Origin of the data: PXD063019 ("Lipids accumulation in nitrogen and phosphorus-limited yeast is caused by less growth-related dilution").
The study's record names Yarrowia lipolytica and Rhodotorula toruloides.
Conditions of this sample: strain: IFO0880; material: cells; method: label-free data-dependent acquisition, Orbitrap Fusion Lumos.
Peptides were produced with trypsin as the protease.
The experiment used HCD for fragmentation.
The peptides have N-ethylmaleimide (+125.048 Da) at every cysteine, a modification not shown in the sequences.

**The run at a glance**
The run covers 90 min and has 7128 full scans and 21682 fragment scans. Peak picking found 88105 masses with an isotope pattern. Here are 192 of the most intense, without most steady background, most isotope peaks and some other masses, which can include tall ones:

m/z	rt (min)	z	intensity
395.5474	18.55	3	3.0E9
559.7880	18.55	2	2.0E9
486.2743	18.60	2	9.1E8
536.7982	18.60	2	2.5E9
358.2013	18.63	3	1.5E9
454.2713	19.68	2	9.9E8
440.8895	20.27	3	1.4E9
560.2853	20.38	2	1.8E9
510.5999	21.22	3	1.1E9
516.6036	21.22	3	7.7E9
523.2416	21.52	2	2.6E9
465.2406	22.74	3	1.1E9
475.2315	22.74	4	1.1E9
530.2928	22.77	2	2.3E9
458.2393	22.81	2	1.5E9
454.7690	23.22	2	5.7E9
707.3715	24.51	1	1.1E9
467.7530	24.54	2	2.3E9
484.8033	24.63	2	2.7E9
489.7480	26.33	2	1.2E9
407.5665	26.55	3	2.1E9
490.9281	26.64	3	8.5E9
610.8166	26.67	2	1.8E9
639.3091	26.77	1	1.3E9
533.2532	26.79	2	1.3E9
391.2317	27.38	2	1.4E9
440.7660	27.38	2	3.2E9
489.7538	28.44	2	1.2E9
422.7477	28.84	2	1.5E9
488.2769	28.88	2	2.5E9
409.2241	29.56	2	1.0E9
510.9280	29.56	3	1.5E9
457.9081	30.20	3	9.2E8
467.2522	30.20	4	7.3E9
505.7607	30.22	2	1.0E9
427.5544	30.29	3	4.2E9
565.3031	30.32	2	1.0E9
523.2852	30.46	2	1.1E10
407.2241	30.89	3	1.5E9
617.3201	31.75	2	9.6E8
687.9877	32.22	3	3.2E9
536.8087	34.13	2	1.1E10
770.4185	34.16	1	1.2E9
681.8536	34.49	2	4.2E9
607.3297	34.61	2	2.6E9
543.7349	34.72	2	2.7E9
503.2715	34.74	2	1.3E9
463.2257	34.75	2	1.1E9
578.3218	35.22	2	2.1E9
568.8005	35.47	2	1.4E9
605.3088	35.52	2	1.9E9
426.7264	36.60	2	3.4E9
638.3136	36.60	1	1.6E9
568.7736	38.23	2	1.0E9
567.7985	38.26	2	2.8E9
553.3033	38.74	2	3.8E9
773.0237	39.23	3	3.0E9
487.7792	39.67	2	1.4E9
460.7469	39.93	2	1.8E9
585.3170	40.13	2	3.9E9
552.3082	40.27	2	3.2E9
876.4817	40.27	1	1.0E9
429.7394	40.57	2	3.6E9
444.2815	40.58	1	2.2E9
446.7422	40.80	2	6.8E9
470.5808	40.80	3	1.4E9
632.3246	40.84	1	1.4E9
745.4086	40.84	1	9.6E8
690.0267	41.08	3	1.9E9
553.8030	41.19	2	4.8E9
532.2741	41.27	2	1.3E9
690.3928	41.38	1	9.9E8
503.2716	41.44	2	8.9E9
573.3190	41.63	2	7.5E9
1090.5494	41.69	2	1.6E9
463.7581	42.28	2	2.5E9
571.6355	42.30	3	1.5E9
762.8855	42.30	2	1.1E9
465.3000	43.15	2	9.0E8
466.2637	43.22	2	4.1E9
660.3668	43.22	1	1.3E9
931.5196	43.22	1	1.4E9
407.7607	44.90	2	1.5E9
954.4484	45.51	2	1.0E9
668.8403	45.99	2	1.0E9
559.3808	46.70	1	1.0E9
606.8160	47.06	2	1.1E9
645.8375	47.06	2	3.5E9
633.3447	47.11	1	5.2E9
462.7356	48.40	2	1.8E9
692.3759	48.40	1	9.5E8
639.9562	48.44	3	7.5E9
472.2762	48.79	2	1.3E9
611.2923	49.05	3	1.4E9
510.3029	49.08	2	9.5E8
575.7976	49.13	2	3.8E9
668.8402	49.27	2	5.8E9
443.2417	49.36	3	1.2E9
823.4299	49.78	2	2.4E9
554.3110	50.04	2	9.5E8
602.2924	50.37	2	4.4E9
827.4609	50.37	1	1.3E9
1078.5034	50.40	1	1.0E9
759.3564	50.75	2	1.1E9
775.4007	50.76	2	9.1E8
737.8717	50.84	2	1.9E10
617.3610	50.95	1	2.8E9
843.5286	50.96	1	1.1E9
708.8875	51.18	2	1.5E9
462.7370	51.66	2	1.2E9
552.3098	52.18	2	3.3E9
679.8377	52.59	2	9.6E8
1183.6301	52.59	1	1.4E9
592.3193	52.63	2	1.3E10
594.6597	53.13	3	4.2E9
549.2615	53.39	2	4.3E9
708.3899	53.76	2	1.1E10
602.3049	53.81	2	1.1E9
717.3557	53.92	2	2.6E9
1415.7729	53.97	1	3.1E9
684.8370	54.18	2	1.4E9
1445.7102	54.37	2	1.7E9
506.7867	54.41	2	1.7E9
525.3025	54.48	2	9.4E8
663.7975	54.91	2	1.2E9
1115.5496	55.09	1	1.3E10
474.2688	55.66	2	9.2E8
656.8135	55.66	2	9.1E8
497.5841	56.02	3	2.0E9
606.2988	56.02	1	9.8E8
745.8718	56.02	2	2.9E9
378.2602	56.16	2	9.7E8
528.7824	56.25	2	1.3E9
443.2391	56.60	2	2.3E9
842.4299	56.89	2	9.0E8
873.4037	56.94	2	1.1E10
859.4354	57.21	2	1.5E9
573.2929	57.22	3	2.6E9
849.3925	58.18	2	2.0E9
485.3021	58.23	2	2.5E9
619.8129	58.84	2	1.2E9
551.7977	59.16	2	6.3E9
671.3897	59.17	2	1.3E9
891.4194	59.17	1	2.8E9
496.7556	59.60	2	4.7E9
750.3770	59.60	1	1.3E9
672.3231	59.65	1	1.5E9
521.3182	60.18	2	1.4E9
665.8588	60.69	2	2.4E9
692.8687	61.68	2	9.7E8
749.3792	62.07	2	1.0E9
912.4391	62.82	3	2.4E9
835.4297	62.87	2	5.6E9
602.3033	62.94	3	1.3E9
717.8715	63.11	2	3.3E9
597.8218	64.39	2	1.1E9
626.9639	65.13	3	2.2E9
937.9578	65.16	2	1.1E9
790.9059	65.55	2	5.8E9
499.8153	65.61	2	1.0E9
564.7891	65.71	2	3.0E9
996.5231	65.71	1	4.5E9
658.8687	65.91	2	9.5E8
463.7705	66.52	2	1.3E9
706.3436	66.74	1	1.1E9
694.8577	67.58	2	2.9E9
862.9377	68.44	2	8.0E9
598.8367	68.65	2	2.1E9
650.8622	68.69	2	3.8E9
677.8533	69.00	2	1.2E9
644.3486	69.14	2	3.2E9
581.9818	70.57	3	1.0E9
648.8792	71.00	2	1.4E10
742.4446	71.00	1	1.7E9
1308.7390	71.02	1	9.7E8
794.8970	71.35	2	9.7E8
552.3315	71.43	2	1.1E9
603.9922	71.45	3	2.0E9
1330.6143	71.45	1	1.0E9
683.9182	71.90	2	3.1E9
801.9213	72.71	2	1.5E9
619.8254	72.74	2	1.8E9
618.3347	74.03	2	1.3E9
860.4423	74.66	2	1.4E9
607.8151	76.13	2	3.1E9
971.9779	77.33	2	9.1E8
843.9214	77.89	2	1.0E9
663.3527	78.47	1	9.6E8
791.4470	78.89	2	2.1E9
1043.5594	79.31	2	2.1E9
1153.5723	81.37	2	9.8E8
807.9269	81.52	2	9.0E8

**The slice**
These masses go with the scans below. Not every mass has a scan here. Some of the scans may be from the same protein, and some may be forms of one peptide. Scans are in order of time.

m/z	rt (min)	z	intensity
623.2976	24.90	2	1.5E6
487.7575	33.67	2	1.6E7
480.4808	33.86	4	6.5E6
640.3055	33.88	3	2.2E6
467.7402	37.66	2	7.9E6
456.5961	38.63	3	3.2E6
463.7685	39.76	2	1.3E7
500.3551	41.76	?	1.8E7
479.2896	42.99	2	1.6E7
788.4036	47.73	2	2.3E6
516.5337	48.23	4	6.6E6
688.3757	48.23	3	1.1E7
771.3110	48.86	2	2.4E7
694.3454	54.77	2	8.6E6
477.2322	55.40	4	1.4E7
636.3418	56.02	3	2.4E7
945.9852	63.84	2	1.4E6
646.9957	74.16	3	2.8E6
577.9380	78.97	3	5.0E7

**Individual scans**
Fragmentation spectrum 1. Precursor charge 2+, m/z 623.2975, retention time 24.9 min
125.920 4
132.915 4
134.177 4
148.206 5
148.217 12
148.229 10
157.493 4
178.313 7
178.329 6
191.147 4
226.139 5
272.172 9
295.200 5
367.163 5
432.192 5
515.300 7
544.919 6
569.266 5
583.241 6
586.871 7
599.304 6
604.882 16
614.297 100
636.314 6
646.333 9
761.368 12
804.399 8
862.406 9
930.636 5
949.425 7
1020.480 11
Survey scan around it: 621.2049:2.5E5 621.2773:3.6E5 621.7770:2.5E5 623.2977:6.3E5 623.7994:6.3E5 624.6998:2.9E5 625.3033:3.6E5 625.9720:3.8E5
Peaks accounted for: y2 +PR at 272.17, y5 +AAT at 515.30, y6 +M at 646.33, y7 +D at 761.37, y8 +T at 862.41, y9 +S at 949.43, y10 +A at 1020.48, b4-NH3 at 367.16, b6-NH3 at 583.24, precursor-H2O(2+) at 614.30
Best hit: QPASTDMAATPR (firm)
From: BY PROTMAP: gi|342320351|gb|EGU12292.1| putative Tubulin binding protein [Rhodotorula glutinis ATCC 204091] (FGENESH: predicted gene_18.55, A0A0K3CRB4)

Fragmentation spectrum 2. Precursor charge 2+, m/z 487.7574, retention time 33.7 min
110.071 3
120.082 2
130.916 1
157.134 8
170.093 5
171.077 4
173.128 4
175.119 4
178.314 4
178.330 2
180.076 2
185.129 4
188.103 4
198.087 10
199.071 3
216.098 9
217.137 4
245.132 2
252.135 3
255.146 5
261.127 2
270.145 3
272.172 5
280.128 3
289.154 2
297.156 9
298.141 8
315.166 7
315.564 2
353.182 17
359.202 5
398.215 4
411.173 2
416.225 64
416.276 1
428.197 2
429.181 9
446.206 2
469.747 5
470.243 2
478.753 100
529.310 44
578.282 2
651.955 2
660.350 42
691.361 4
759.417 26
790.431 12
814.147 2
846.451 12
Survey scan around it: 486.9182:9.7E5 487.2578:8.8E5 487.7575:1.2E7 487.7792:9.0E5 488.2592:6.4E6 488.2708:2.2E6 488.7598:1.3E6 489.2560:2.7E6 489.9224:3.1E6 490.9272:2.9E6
Peaks accounted for: y1 +R at 175.12, y2 +P at 272.17, y3 +S at 359.20, y4 +G at 416.23, y5 +L at 529.31, y6 +M at 660.35, y7 +V at 759.42, y8 +S at 846.45, b2 +QS at 216.10, b3 +V at 315.17, b4 +M at 446.21, y2-NH3 at 255.15, y4-H2O at 398.22, b2-H2O at 198.09, b2-NH3 at 199.07, b3-H2O at 297.16, b3-NH3 at 298.14, b4-H2O at 428.20, b4-NH3 at 429.18, a2 at 188.10, precursor-H2O(2+) at 478.75, int(ML-CO) at 217.14, int(ML) at 245.13
Best hit: QSVMLGSPR (firm)
From: BY PROTMAP: gi|342320351|gb|EGU12292.1| putative Tubulin binding protein [Rhodotorula glutinis ATCC 204091] (FGENESH: predicted gene_18.55, A0A0K3CRB4)

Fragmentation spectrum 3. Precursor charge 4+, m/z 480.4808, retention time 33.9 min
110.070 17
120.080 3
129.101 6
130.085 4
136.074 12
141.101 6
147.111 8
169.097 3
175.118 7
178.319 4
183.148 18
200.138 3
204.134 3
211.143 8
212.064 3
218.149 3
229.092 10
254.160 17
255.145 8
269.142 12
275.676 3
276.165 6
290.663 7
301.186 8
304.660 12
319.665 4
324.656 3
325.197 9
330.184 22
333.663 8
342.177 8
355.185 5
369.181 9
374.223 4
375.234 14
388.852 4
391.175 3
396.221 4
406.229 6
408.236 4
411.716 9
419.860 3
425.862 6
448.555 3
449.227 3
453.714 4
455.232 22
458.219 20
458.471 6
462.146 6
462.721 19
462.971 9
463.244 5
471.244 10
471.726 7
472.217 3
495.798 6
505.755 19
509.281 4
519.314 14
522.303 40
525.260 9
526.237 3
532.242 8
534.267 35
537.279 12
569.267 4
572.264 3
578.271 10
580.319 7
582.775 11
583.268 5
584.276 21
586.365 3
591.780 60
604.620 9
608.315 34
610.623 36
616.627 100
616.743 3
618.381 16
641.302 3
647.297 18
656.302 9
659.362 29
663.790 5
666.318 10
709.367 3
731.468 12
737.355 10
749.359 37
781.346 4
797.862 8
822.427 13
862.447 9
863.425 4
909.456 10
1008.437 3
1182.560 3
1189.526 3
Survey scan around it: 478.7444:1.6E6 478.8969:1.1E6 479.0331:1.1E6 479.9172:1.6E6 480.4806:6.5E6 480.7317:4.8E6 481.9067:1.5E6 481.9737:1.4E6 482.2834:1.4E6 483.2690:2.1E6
Peaks accounted for: y1 +R at 175.12, y2 +T at 276.17, y3 +V at 375.23, y4 +F at 522.30, y5 +H at 659.36, y5(2+) at 330.18, y6 +Y at 822.43, y6(2+) at 411.72, y7 +S at 909.46, y7(2+) at 455.23, y8(2+) +T at 505.76, y9(2+) +G at 534.27, y10 +N[Deamidated] at 1182.56, y10(2+) at 591.78, y11(2+) +E at 656.30, y14(2+) +PGE at 797.86, y14(3+) at 532.24, y15(3+) +R at 584.28, y16(3+) +P at 616.63, y16(4+) at 462.72, b2 +AP at 169.10, b3 +R at 325.20, b6 +PGE at 608.32, b6(2+) at 304.66, b7 +E at 737.36, b7(2+) at 369.18, y9-H2O(2+) at 525.26, y10-H2O(2+) at 582.78, y10-NH3(2+) at 583.27, y11-H2O(2+) at 647.30, a2 at 141.10, a6 at 580.32, a7 at 709.37, int(PR) at 254.16, int(PRPG) at 408.24, int(PRPGE) at 537.28, int(PRPGEE) at 666.32, imm. H at 110.07, imm. F at 120.08, imm. Y at 136.07, y16(4+) M+1 at 462.97
Best hit: APRPGEEN[Deamidated]GTSYHFVTR (firm)
From: Guanylate kinase (FGENESH: predicted gene_16.160, A0A0K3CQM3)

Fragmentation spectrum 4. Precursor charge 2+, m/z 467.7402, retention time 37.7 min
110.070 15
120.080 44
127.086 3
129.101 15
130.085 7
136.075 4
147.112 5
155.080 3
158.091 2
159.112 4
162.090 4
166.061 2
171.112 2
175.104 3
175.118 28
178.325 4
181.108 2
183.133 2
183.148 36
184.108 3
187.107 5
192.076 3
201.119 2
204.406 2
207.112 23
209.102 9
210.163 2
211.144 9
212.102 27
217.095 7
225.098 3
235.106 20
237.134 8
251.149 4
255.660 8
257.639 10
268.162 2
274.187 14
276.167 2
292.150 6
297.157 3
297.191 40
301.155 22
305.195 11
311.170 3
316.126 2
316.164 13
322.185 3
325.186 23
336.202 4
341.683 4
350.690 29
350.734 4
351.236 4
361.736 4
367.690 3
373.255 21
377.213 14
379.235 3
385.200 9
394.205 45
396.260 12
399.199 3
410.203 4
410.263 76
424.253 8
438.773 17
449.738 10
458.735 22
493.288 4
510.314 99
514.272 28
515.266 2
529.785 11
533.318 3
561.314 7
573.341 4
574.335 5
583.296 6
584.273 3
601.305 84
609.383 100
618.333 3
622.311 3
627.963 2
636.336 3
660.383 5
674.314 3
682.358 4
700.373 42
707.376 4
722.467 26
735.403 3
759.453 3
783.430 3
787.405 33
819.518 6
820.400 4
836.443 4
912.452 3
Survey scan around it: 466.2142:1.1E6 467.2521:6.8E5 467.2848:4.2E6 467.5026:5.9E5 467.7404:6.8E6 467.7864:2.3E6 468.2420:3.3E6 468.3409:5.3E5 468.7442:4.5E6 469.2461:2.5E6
Peaks accounted for: y1 +R at 175.12, y2 +T at 276.17, y3 +T at 377.21, y4 +H at 514.27, y4(2+) at 257.64, y5 +S at 601.31, y5(2+) at 301.16, y6 +V at 700.37, y6(2+) at 350.69, y7 +S at 787.41, y7(2+) at 394.21, b2 +FS at 235.11, y1-NH3 at 158.09, y5-H2O at 583.30, y5-NH3 at 584.27, y5-H2O(2+) at 292.15, y6-H2O at 682.36, y6-H2O(2+) at 341.68, y7-H2O(2+) at 385.20, b2-H2O at 217.10, b3-H2O at 316.16, a2 at 207.11, precursor-H2O(2+) at 458.74, int(SV-CO) at 159.11, int(SV) at 187.11, int(SH) at 225.10, imm. H at 110.07, imm. F at 120.08
Best hit: FSVSHTTR (firm)
From: Guanylate kinase (FGENESH: predicted gene_16.160, A0A0K3CQM3)

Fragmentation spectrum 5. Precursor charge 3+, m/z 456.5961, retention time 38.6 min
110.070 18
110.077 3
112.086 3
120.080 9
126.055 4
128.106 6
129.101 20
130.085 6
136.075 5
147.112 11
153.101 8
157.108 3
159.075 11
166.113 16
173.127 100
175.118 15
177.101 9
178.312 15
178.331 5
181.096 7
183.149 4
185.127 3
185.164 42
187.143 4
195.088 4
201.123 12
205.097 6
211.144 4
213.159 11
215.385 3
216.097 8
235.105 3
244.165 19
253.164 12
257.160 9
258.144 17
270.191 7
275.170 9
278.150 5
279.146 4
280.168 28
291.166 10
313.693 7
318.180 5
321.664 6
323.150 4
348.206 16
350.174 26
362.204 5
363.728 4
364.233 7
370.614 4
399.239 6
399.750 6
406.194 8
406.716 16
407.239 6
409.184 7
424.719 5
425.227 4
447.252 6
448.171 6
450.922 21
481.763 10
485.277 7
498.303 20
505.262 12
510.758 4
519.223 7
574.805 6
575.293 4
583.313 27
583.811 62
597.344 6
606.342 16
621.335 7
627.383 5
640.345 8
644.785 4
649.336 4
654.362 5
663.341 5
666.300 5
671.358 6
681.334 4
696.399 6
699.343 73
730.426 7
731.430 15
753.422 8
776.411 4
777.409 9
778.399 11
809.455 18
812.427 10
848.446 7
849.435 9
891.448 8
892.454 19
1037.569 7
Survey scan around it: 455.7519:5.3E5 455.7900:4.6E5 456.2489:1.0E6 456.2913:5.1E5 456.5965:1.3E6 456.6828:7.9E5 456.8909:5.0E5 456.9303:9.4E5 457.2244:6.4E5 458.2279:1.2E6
Peaks accounted for: y1 +R at 175.12, y2(2+) +R at 166.11, y4(2+) +VE at 280.17, y8(2+) at 485.28, y10(2+) +IE at 606.34, b2 +RI at 270.19, b3 +E at 399.24, b4 +V at 498.30, b7 +PVD at 809.46, b9 +VE at 1037.57, b10(2+) +R at 597.34, y1-H2O at 157.11, b2-NH3 at 253.16, precursor-NH3(3+) at 450.92, imm. R-NH3 at 112.09
Best hit: RIEVPVDVERR (good)
From: BY PROTMAP: gi|342320351|gb|EGU12292.1| putative Tubulin binding protein [Rhodotorula glutinis ATCC 204091] (FGENESH: predicted gene_18.55, A0A0K3CRB4)

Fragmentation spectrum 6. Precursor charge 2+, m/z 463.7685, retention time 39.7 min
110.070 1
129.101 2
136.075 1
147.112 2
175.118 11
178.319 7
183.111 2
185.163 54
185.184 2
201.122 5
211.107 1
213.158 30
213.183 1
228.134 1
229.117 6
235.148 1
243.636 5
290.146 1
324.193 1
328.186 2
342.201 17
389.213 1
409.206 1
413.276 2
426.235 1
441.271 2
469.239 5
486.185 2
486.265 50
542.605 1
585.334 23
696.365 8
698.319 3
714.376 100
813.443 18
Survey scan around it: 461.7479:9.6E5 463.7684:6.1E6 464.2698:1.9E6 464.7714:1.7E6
Peaks accounted for: y1 +R at 175.12, y2 +D at 290.15, y3 +V at 389.21, y4 +P at 486.27, y4(2+) at 243.64, y5 +V at 585.33, y6 +E at 714.38, y7 +V at 813.44, b2 +IV at 213.16, b3 +E at 342.20, b4 +V at 441.27, y4-NH3 at 469.24, y6-H2O at 696.37, b3-H2O at 324.19, a2 at 185.16, a4 at 413.28, int(VE-CO) at 201.12, int(VE-H2O) at 211.11, int(VE) at 229.12, int(VEV) at 328.19
Best hit: IVEVPVDR (firm)
From: BY PROTMAP: gi|342320351|gb|EGU12292.1| putative Tubulin binding protein [Rhodotorula glutinis ATCC 204091] (FGENESH: predicted gene_18.55, A0A0K3CRB4)

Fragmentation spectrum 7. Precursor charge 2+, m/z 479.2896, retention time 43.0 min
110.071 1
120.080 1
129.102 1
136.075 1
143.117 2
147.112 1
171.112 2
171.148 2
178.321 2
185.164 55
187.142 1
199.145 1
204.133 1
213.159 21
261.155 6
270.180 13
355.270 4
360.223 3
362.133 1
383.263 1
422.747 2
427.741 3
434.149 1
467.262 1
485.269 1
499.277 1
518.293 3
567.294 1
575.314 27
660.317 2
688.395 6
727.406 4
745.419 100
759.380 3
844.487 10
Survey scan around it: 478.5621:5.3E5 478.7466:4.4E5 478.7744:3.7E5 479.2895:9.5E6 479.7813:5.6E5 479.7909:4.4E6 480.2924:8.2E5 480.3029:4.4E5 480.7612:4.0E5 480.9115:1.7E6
Peaks accounted for: y1 +K at 147.11, y2 +G at 204.13, y3 +G at 261.16, y4 +V at 360.22, y6 +GT at 518.29, y7 +G at 575.31, y8 +L at 688.40, y9 +G at 745.42, y10 +V at 844.49, y10(2+) at 422.75, b2 +LV at 213.16, b3 +G at 270.18, b4 +L at 383.26, y1-H2O at 129.10, y9-H2O at 727.41, a2 at 185.16, a4 at 355.27, int(GL-CO) at 143.12, int(GL) at 171.11
Best hit: LVGLGGTVGGK (firm)
From: BY PROTMAP: gi|342320351|gb|EGU12292.1| putative Tubulin binding protein [Rhodotorula glutinis ATCC 204091] (FGENESH: predicted gene_18.55, A0A0K3CRB4)

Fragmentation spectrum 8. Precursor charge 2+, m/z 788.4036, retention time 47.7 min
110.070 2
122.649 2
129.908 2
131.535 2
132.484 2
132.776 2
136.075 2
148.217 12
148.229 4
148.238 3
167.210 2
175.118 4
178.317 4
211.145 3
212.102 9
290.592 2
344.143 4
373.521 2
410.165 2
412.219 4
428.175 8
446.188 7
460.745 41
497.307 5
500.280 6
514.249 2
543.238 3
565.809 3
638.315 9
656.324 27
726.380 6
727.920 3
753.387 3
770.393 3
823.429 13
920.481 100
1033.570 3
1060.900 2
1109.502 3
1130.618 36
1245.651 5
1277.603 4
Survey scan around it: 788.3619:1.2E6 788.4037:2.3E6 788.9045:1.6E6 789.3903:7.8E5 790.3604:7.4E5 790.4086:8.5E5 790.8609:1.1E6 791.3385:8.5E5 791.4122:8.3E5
Peaks accounted for: y1 +R at 175.12, y4 +PVE at 500.28, y6 +PE at 726.38, y7 +P at 823.43, y7(2+) at 412.22, y8 +P at 920.48, y8(2+) at 460.75, y9 +L at 1033.57, y10 +P at 1130.62, y10(2+) at 565.81, y11 +D at 1245.65, b5 at 446.19, b6 +P at 543.24, b7 +L at 656.32, b8 +P at 753.39, b3-H2O at 212.10, b5-H2O at 428.18, b7-H2O at 638.32, int(PL) at 211.15
Best hit: GTATDPLPPPEPVER (tentative); alternatively GTATDPIPPPEPVER (tentative)
The I/L forms fit the peaks equally well.
From: BY PROTMAP: gi|342320351|gb|EGU12292.1| putative Tubulin binding protein [Rhodotorula glutinis ATCC 204091] (FGENESH: predicted gene_18.55, A0A0K3CRB4)

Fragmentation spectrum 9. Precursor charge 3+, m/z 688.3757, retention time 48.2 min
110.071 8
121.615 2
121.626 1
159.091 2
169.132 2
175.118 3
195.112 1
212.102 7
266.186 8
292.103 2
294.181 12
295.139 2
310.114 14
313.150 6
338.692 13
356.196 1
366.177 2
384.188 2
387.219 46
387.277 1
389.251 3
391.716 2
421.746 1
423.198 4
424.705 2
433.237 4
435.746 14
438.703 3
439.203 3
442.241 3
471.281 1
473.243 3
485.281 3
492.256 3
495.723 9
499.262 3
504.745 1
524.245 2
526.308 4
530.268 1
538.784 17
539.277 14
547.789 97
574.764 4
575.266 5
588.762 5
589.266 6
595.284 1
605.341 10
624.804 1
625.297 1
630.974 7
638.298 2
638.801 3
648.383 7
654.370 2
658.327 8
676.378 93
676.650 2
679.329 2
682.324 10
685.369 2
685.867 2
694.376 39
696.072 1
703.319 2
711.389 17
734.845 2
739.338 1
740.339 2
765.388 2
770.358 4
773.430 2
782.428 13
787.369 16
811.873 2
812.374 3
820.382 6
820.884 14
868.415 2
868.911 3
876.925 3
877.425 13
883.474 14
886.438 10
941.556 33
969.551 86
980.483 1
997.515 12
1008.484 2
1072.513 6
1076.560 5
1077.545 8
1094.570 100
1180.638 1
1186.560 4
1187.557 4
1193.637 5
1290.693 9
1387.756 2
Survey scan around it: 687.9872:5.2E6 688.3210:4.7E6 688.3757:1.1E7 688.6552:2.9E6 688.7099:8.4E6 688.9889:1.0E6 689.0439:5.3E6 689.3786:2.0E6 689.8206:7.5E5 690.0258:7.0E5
Peaks accounted for: y1 +R at 175.12, y3 +TL at 389.25, y4 +H at 526.31, y5 +Q at 654.37, y6 +G at 711.39, y6(2+) at 356.20, y7 +A at 782.43, y7(2+) at 391.72, y8 +T at 883.47, y8(2+) at 442.24, y9 +N at 997.52, y9(2+) at 499.26, y10 +P at 1094.57, y10(2+) at 547.79, y11 +V at 1193.64, y12 +P at 1290.69, y13(2+) +P at 694.38, b4 at 492.26, b5 +L at 605.34, b6 +A at 676.38, b6(2+) at 338.69, b7 +P at 773.43, b7(2+) at 387.22, b8(2+) +P at 435.75, b9 +V at 969.55, b9(2+) at 485.28, b11 +PN at 1180.64, y8-H2O(2+) at 433.24, y9-NH3 at 980.48, y10-H2O at 1076.56, y10-NH3 at 1077.55, y10-H2O(2+) at 538.78, y10-NH3(2+) at 539.28, y13-H2O(2+) at 685.37, y13-NH3(2+) at 685.87, a6 at 648.38, a9 at 941.56, int(PP) at 195.11, int(PN) at 212.10, int(PPV) at 294.18, int(PNT-H2O) at 295.14, int(PNT) at 313.15, int(PNTA) at 384.19, imm. H at 110.07
Best hit: RSTFLAPPVPNTAGQHTLR (firm)
From: BY PROTMAP: gi|342320351|gb|EGU12292.1| putative Tubulin binding protein [Rhodotorula glutinis ATCC 204091] (FGENESH: predicted gene_18.55, A0A0K3CRB4)
Probably co-isolated: DGHLTASGHNWVEGQGSGPR/3 at m/z 687.99, with b3 at 310.11, b4 at 423.20, y5 at 473.24, b5 at 524.25, b6 at 595.28, y7 at 658.33, b8 at 739.34, y8 at 787.37, y9 at 886.44, y10 at 1072.51, y11 at 1186.56

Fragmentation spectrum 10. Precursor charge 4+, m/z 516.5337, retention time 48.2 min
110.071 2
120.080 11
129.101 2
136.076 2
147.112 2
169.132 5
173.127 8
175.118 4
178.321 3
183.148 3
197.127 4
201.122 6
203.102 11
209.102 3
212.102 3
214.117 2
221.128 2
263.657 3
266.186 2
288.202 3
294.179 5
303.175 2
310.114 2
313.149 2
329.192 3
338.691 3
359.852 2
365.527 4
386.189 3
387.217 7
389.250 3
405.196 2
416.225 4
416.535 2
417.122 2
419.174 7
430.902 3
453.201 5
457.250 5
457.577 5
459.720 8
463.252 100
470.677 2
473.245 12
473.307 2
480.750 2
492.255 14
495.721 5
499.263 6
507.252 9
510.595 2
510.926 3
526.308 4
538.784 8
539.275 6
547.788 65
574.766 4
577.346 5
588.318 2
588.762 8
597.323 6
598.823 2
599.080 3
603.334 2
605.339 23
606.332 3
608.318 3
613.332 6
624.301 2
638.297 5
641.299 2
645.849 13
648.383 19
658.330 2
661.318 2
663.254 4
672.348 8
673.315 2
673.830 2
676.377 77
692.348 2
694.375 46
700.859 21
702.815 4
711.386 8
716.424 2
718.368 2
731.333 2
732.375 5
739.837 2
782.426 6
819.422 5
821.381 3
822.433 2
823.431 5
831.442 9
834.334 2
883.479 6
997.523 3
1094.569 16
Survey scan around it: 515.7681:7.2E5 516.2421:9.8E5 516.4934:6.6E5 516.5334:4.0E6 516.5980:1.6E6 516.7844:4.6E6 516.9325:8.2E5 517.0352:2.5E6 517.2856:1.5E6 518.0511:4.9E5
The same neutral mass as scan 9, in a different charge state and at about the same time. The peaks in common include scan 9's y6, y7, y8, y9, y9(2+), y10, y10(2+) and y13(2+).
Peaks accounted for: y1 +R at 175.12, y2 +L at 288.20, y3 +T at 389.25, y4 +H at 526.31, y4(2+) at 263.66, y6 +GQ at 711.39, y7 +A at 782.43, y8 +T at 883.48, y9 +N at 997.52, y9(2+) at 499.26, y10 +P at 1094.57, y10(2+) at 547.79, y10(3+) at 365.53, y11(2+) +V at 597.32, y12(2+) +P at 645.85, y12(3+) at 430.90, y13(2+) +P at 694.38, y13(3+) at 463.25, b4 at 492.26, b5 +L at 605.34, b5(2+) at 303.18, b6 +A at 676.38, b6(2+) at 338.69, b7(2+) +P at 387.22, y10-H2O(2+) at 538.78, y10-NH3(2+) at 539.28, b5-NH3 at 588.32, a5 at 577.35, a6 at 648.38, int(PV-CO) at 169.13, int(PV) at 197.13, int(PN) at 212.10, int(PPV) at 294.18, int(PNT) at 313.15, imm. H at 110.07, imm. F at 120.08
Best hit: RSTFLAPPVPNTAGQHTLR (firm)
From: BY PROTMAP: gi|342320351|gb|EGU12292.1| putative Tubulin binding protein [Rhodotorula glutinis ATCC 204091] (FGENESH: predicted gene_18.55, A0A0K3CRB4)

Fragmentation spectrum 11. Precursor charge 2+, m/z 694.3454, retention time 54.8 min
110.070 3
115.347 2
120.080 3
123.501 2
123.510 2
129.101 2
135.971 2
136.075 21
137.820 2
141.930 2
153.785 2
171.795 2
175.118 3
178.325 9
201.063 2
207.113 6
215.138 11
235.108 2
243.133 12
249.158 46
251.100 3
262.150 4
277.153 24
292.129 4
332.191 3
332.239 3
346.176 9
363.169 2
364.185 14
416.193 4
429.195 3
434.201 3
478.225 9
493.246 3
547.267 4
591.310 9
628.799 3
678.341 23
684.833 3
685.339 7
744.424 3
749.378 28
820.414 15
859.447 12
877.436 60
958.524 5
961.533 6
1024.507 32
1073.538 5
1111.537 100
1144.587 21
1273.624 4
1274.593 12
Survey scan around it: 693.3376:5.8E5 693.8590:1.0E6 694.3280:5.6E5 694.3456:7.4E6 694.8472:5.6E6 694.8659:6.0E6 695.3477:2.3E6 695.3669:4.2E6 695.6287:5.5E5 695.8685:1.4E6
Peaks accounted for: y1 +R at 175.12, y2 +S at 262.15, y4 +SE at 478.23, y5 +L at 591.31, y6 +S at 678.34, y7 +A at 749.38, y8 +A at 820.41, y9 +G at 877.44, y10 +F at 1024.51, y11 +S at 1111.54, y12 +Y at 1274.59, b2 +IY at 277.15, b3 +S at 364.19, y11-H2O(2+) at 547.27, y12-H2O(2+) at 628.80, b3-H2O at 346.18, b4-H2O at 493.25, a2 at 249.16, precursor-H2O(2+) at 685.34, int(SF-CO) at 207.11, int(SF) at 235.11, int(YS) at 251.10, int(SFG) at 292.13, imm. F at 120.08, imm. Y at 136.08
Best hit: IYSFGAASLSESR (firm)
From: BY PROTMAP: gi|342320351|gb|EGU12292.1| putative Tubulin binding protein [Rhodotorula glutinis ATCC 204091] (FGENESH: predicted gene_18.55, A0A0K3CRB4)

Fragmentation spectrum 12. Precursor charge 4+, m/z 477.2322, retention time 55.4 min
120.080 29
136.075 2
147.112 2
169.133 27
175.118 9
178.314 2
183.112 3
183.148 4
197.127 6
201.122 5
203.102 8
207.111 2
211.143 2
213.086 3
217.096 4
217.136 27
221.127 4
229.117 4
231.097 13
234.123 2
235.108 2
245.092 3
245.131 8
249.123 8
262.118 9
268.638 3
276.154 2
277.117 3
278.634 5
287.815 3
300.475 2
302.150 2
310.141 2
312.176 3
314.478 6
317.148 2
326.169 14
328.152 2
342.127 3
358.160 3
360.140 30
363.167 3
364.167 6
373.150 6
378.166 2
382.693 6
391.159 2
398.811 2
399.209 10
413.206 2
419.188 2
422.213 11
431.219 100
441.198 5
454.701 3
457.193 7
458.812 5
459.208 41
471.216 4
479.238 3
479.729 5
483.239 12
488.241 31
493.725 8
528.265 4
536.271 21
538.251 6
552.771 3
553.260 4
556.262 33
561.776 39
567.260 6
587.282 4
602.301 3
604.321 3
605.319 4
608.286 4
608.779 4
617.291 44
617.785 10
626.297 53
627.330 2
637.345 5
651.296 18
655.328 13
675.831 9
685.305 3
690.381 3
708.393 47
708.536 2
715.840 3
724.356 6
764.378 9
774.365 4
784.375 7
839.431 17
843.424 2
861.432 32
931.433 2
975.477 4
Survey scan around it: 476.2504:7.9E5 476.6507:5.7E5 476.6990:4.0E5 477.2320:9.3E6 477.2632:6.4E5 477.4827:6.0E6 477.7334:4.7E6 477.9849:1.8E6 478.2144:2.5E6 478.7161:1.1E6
Peaks accounted for: y1 +R at 175.12, y2 +H at 312.18, y3 +S at 399.21, y4 +H at 536.27, y4(2+) at 268.64, y5 +D at 651.30, y6 +L at 764.38, y6(2+) at 382.69, y7 +P at 861.43, y7(2+) at 431.22, y7(3+) at 287.82, y8 +N at 975.48, y8(2+) at 488.24, y9(2+) +F at 561.78, y10(2+) +E at 626.30, y11(2+) +V at 675.83, y12(2+) +P at 724.36, y12(3+) at 483.24, b2 +TE at 231.10, b3 +E at 360.14, b4 +V at 459.21, b5 +P at 556.26, b6 +V at 655.33, b7 +E at 784.38, b8 +F at 931.43, y5-H2O(2+) at 317.15, y7-H2O at 843.42, y7-H2O(2+) at 422.21, y8-H2O(2+) at 479.24, y8-NH3(2+) at 479.73, y9-H2O(2+) at 552.77, y9-NH3(2+) at 553.26, y10-H2O(2+) at 617.29, y10-NH3(2+) at 617.79, y12-NH3(2+) at 715.84, b2-H2O at 213.09, b3-H2O at 342.13, b4-H2O at 441.20, b5-H2O at 538.25, a2 at 203.10, a5 at 528.27, a6 at 627.33, int(VP-CO) at 169.13, int(PL-CO) at 183.15, int(VP) at 197.13, int(EV-CO) at 201.12, int(PL) at 211.14, int(EV) at 229.12, int(FN-CO) at 234.12, int(EF-CO) at 249.12, int(FN) at 262.12, int(EF) at 277.12, int(EVP) at 326.17, int(EEV) at 358.16, int(EFN-H2O) at 373.15, int(EFN) at 391.16, int(PVEFN) at 587.28, imm. F at 120.08
Best hit: TEEVPVEFNPLDHSHR (firm)
From: Galactose-1-phosphate uridylyltransferase (AAT19DRAFT_11332, A0A2S9ZXY1)

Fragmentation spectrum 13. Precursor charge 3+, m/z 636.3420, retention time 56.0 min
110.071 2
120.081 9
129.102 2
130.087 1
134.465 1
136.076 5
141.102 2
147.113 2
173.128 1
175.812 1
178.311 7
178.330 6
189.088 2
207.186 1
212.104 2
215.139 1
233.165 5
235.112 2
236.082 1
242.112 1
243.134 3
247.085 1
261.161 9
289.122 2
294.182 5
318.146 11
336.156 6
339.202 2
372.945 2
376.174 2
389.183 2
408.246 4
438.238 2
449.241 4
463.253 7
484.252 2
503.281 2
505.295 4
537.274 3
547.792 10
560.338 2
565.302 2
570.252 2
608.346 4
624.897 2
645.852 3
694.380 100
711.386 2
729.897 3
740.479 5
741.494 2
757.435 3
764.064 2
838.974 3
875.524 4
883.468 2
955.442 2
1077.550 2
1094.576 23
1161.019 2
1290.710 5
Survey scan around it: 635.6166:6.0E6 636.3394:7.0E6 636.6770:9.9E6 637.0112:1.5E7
Against scan 9, the neutral mass is about 156.10 Da lighter. The peaks in common include that scan's y6, y8, y10, y10(2+), y12 and y13(2+). Shifted by that mass: that scan's b4 to 336.16 (b3 here), b5 to 449.24 (b4 here).
Peaks accounted for: y6 at 711.39, y8 +TA at 883.47, y10 +PN at 1094.58, y10(2+) at 547.79, y12 +PV at 1290.71, y12(2+) at 645.85, y13(2+) +P at 694.38, y14(2+) +A at 729.90, b2 +ST at 189.09, b3 +F at 336.16, b4 +L at 449.24, y10-NH3 at 1077.55, b3-H2O at 318.15, int(PN) at 212.10, int(TL) at 215.14, int(FL-CO) at 233.17, int(FL) at 261.16, int(PPV) at 294.18, imm. H at 110.07, imm. F at 120.08
Best hit: STFLAPPVPNTAGQHTLR (good)
From: BY PROTMAP: gi|342320351|gb|EGU12292.1| putative Tubulin binding protein [Rhodotorula glutinis ATCC 204091] (FGENESH: predicted gene_18.55, A0A0K3CRB4)

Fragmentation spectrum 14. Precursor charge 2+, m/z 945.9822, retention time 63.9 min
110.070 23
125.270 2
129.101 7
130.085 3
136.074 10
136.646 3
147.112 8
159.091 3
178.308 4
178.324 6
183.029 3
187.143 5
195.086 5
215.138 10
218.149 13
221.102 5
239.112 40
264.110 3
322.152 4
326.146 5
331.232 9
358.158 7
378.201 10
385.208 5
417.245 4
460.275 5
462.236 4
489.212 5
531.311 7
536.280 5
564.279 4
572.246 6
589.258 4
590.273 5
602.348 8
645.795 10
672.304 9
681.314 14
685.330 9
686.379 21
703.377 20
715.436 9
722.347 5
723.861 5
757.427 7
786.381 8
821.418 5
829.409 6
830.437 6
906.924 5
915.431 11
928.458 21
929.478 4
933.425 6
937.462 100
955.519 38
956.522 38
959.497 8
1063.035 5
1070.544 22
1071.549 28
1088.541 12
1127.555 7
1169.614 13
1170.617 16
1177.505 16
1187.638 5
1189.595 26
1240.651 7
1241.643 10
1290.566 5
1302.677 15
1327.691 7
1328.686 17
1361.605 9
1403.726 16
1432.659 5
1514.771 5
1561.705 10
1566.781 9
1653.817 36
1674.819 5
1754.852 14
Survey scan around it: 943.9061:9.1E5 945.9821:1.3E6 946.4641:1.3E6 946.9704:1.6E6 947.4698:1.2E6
Peaks accounted for: y1 +K at 147.11, y2 +A at 218.15, y4 +AQ at 417.25, y7 +PTA at 686.38, y8 +A at 757.43, y10 +PT at 955.52, y11 +D at 1070.54, y12 +V at 1169.61, y13 +A at 1240.65, y14 +S at 1327.69, b2 +TL at 215.14, b3 +Y at 378.20, b4 +W at 564.28, b6 +SA at 722.35, b7 +V at 821.42, y1-H2O at 129.10, y1-NH3 at 130.09, a2 at 187.14, precursor-NH3(2+) at 937.46, imm. Y at 136.07, imm. W at 159.09, y10 M+1 at 956.52, y11 M+1 at 1071.55, y12 M+1 at 1170.62, y13 M+1 at 1241.64
Best hit: TLYWSAVDPTAPTAAQAK (firm)
From: BY PROTMAP: gi|342320351|gb|EGU12292.1| putative Tubulin binding protein [Rhodotorula glutinis ATCC 204091] (FGENESH: predicted gene_18.55, A0A0K3CRB4)

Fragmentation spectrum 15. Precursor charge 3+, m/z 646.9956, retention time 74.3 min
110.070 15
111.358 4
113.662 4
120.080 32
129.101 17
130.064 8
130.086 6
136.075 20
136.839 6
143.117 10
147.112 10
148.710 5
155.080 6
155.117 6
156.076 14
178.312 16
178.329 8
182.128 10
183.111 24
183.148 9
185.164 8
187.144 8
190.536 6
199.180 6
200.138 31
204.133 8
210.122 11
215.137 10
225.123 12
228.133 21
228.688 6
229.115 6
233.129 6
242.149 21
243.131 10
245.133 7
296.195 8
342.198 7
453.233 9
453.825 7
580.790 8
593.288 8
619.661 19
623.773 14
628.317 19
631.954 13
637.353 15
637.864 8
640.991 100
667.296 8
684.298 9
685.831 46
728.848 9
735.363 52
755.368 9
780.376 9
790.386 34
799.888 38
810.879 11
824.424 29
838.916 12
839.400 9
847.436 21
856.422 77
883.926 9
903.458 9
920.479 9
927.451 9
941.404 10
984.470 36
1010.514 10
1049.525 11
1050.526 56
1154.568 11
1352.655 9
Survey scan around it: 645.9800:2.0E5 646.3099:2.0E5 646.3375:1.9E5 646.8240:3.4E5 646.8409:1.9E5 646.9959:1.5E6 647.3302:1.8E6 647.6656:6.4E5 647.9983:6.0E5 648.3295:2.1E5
Peaks accounted for: y1 +H at 156.08, y5 at 667.30, y6 +L at 780.38, y7 +F at 927.45, y8 +G at 984.47, y10 +GI at 1154.57, y11(2+) +T at 628.32, y12(2+) +D at 685.83, y13(2+) +V at 735.36, y14(2+) +E at 799.89, y15(2+) +I at 856.42, b2 +QV at 228.13, y12-H2O at 1352.66, y15-H2O(2+) at 847.44, b2-H2O at 210.12, b4-NH3 at 453.23, b8-H2O at 824.42, b16-NH3(2+) at 883.93, a2 at 200.14, precursor-H2O(3+) at 640.99, imm. H at 110.07, imm. F at 120.08
Best hit: QVIEVDTGIGFLNHM[Oxidation]LH (fair); alternatively QVIEVDTGIGFLNH[Oxidation]MLH (speculative)
The doubt is over which residue is modified.
From: Imidazoleglycerol-phosphate dehydratase (FGENESH: predicted gene_1.299, A0A0K3C6F9)

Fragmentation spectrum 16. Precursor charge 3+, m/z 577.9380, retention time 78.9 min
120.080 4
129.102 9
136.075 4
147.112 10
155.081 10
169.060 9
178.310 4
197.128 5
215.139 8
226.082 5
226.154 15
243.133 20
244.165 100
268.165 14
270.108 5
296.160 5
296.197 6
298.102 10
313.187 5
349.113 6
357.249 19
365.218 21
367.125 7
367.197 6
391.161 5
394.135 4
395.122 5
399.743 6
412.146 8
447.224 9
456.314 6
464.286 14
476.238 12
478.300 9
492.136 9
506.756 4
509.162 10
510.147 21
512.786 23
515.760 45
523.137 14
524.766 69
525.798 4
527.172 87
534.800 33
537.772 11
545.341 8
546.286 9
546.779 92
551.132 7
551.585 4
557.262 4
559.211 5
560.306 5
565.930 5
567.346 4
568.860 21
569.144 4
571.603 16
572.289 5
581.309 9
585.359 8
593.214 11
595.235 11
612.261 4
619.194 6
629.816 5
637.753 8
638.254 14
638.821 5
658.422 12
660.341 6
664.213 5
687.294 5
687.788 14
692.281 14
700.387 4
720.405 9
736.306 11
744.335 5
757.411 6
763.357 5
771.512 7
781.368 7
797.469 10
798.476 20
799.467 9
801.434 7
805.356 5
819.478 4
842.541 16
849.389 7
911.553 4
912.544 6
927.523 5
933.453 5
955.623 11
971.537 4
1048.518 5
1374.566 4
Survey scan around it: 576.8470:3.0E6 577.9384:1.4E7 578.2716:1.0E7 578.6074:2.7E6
Peaks accounted for: nothing assigned
Best hit: unidentified

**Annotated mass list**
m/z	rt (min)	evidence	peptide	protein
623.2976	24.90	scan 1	QPASTDMAATPR	BY PROTMAP: gi|342320351|gb|EGU12292.1| putative Tubulin binding protein [Rhodotorula glutinis ATCC 204091] (A0A0K3CRB4)
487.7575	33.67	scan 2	QSVMLGSPR	BY PROTMAP: gi|342320351|gb|EGU12292.1| putative Tubulin binding protein [Rhodotorula glutinis ATCC 204091] (A0A0K3CRB4)
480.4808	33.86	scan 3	APRPGEEN[Deamidated]GTSYHFVTR	Guanylate kinase (A0A0K3CQM3)
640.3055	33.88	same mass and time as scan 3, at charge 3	APRPGEEN[Deamidated]GTSYHFVTR	Guanylate kinase (A0A0K3CQM3)
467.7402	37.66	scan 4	FSVSHTTR	Guanylate kinase (A0A0K3CQM3)
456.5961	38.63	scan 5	RIEVPVDVERR	BY PROTMAP: gi|342320351|gb|EGU12292.1| putative Tubulin binding protein [Rhodotorula glutinis ATCC 204091] (A0A0K3CRB4)
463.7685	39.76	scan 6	IVEVPVDR	BY PROTMAP: gi|342320351|gb|EGU12292.1| putative Tubulin binding protein [Rhodotorula glutinis ATCC 204091] (A0A0K3CRB4)
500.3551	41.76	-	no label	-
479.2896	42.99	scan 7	LVGLGGTVGGK	BY PROTMAP: gi|342320351|gb|EGU12292.1| putative Tubulin binding protein [Rhodotorula glutinis ATCC 204091] (A0A0K3CRB4)
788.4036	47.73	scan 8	GTATDPLPPPEPVER (I or L uncertain)	BY PROTMAP: gi|342320351|gb|EGU12292.1| putative Tubulin binding protein [Rhodotorula glutinis ATCC 204091] (A0A0K3CRB4)
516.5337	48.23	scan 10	RSTFLAPPVPNTAGQHTLR	BY PROTMAP: gi|342320351|gb|EGU12292.1| putative Tubulin binding protein [Rhodotorula glutinis ATCC 204091] (A0A0K3CRB4)
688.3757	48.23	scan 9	RSTFLAPPVPNTAGQHTLR	BY PROTMAP: gi|342320351|gb|EGU12292.1| putative Tubulin binding protein [Rhodotorula glutinis ATCC 204091] (A0A0K3CRB4)
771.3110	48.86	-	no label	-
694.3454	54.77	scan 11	IYSFGAASLSESR	BY PROTMAP: gi|342320351|gb|EGU12292.1| putative Tubulin binding protein [Rhodotorula glutinis ATCC 204091] (A0A0K3CRB4)
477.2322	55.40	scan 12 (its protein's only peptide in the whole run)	TEEVPVEFNPLDHSHR	Galactose-1-phosphate uridylyltransferase (A0A2S9ZXY1) (rests on one peptide)
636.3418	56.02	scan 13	STFLAPPVPNTAGQHTLR	BY PROTMAP: gi|342320351|gb|EGU12292.1| putative Tubulin binding protein [Rhodotorula glutinis ATCC 204091] (A0A0K3CRB4)
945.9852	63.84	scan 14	TLYWSAVDPTAPTAAQAK	BY PROTMAP: gi|342320351|gb|EGU12292.1| putative Tubulin binding protein [Rhodotorula glutinis ATCC 204091] (A0A0K3CRB4)
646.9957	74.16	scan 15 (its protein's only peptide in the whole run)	QVIEVDTGIGFLNHM[Oxidation]LH (site uncertain)	Imidazoleglycerol-phosphate dehydratase (A0A0K3C6F9) (rests on one peptide)
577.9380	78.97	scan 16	no label	-

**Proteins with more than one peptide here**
- Scans 1, 2, 5, 6, 7, 8, 9, 10, 11, 13 and 14: 10 peptides of BY PROTMAP: gi|342320351|gb|EGU12292.1| putative Tubulin binding protein [Rhodotorula glutinis ATCC 204091] (FGENESH: predicted gene_18.55, A0A0K3CRB4). These scans cover residues 659-669, 932-946, 973-980, 1085-1095, 1621-1639, 1665-1676, 1784-1801, 1909-1921 and 1954-1962 of its 2701 residues.
- Scans 3 and 4: 2 peptides of Guanylate kinase (FGENESH: predicted gene_16.160, A0A0K3CQM3). These scans cover residues 38-62 of its 207 residues.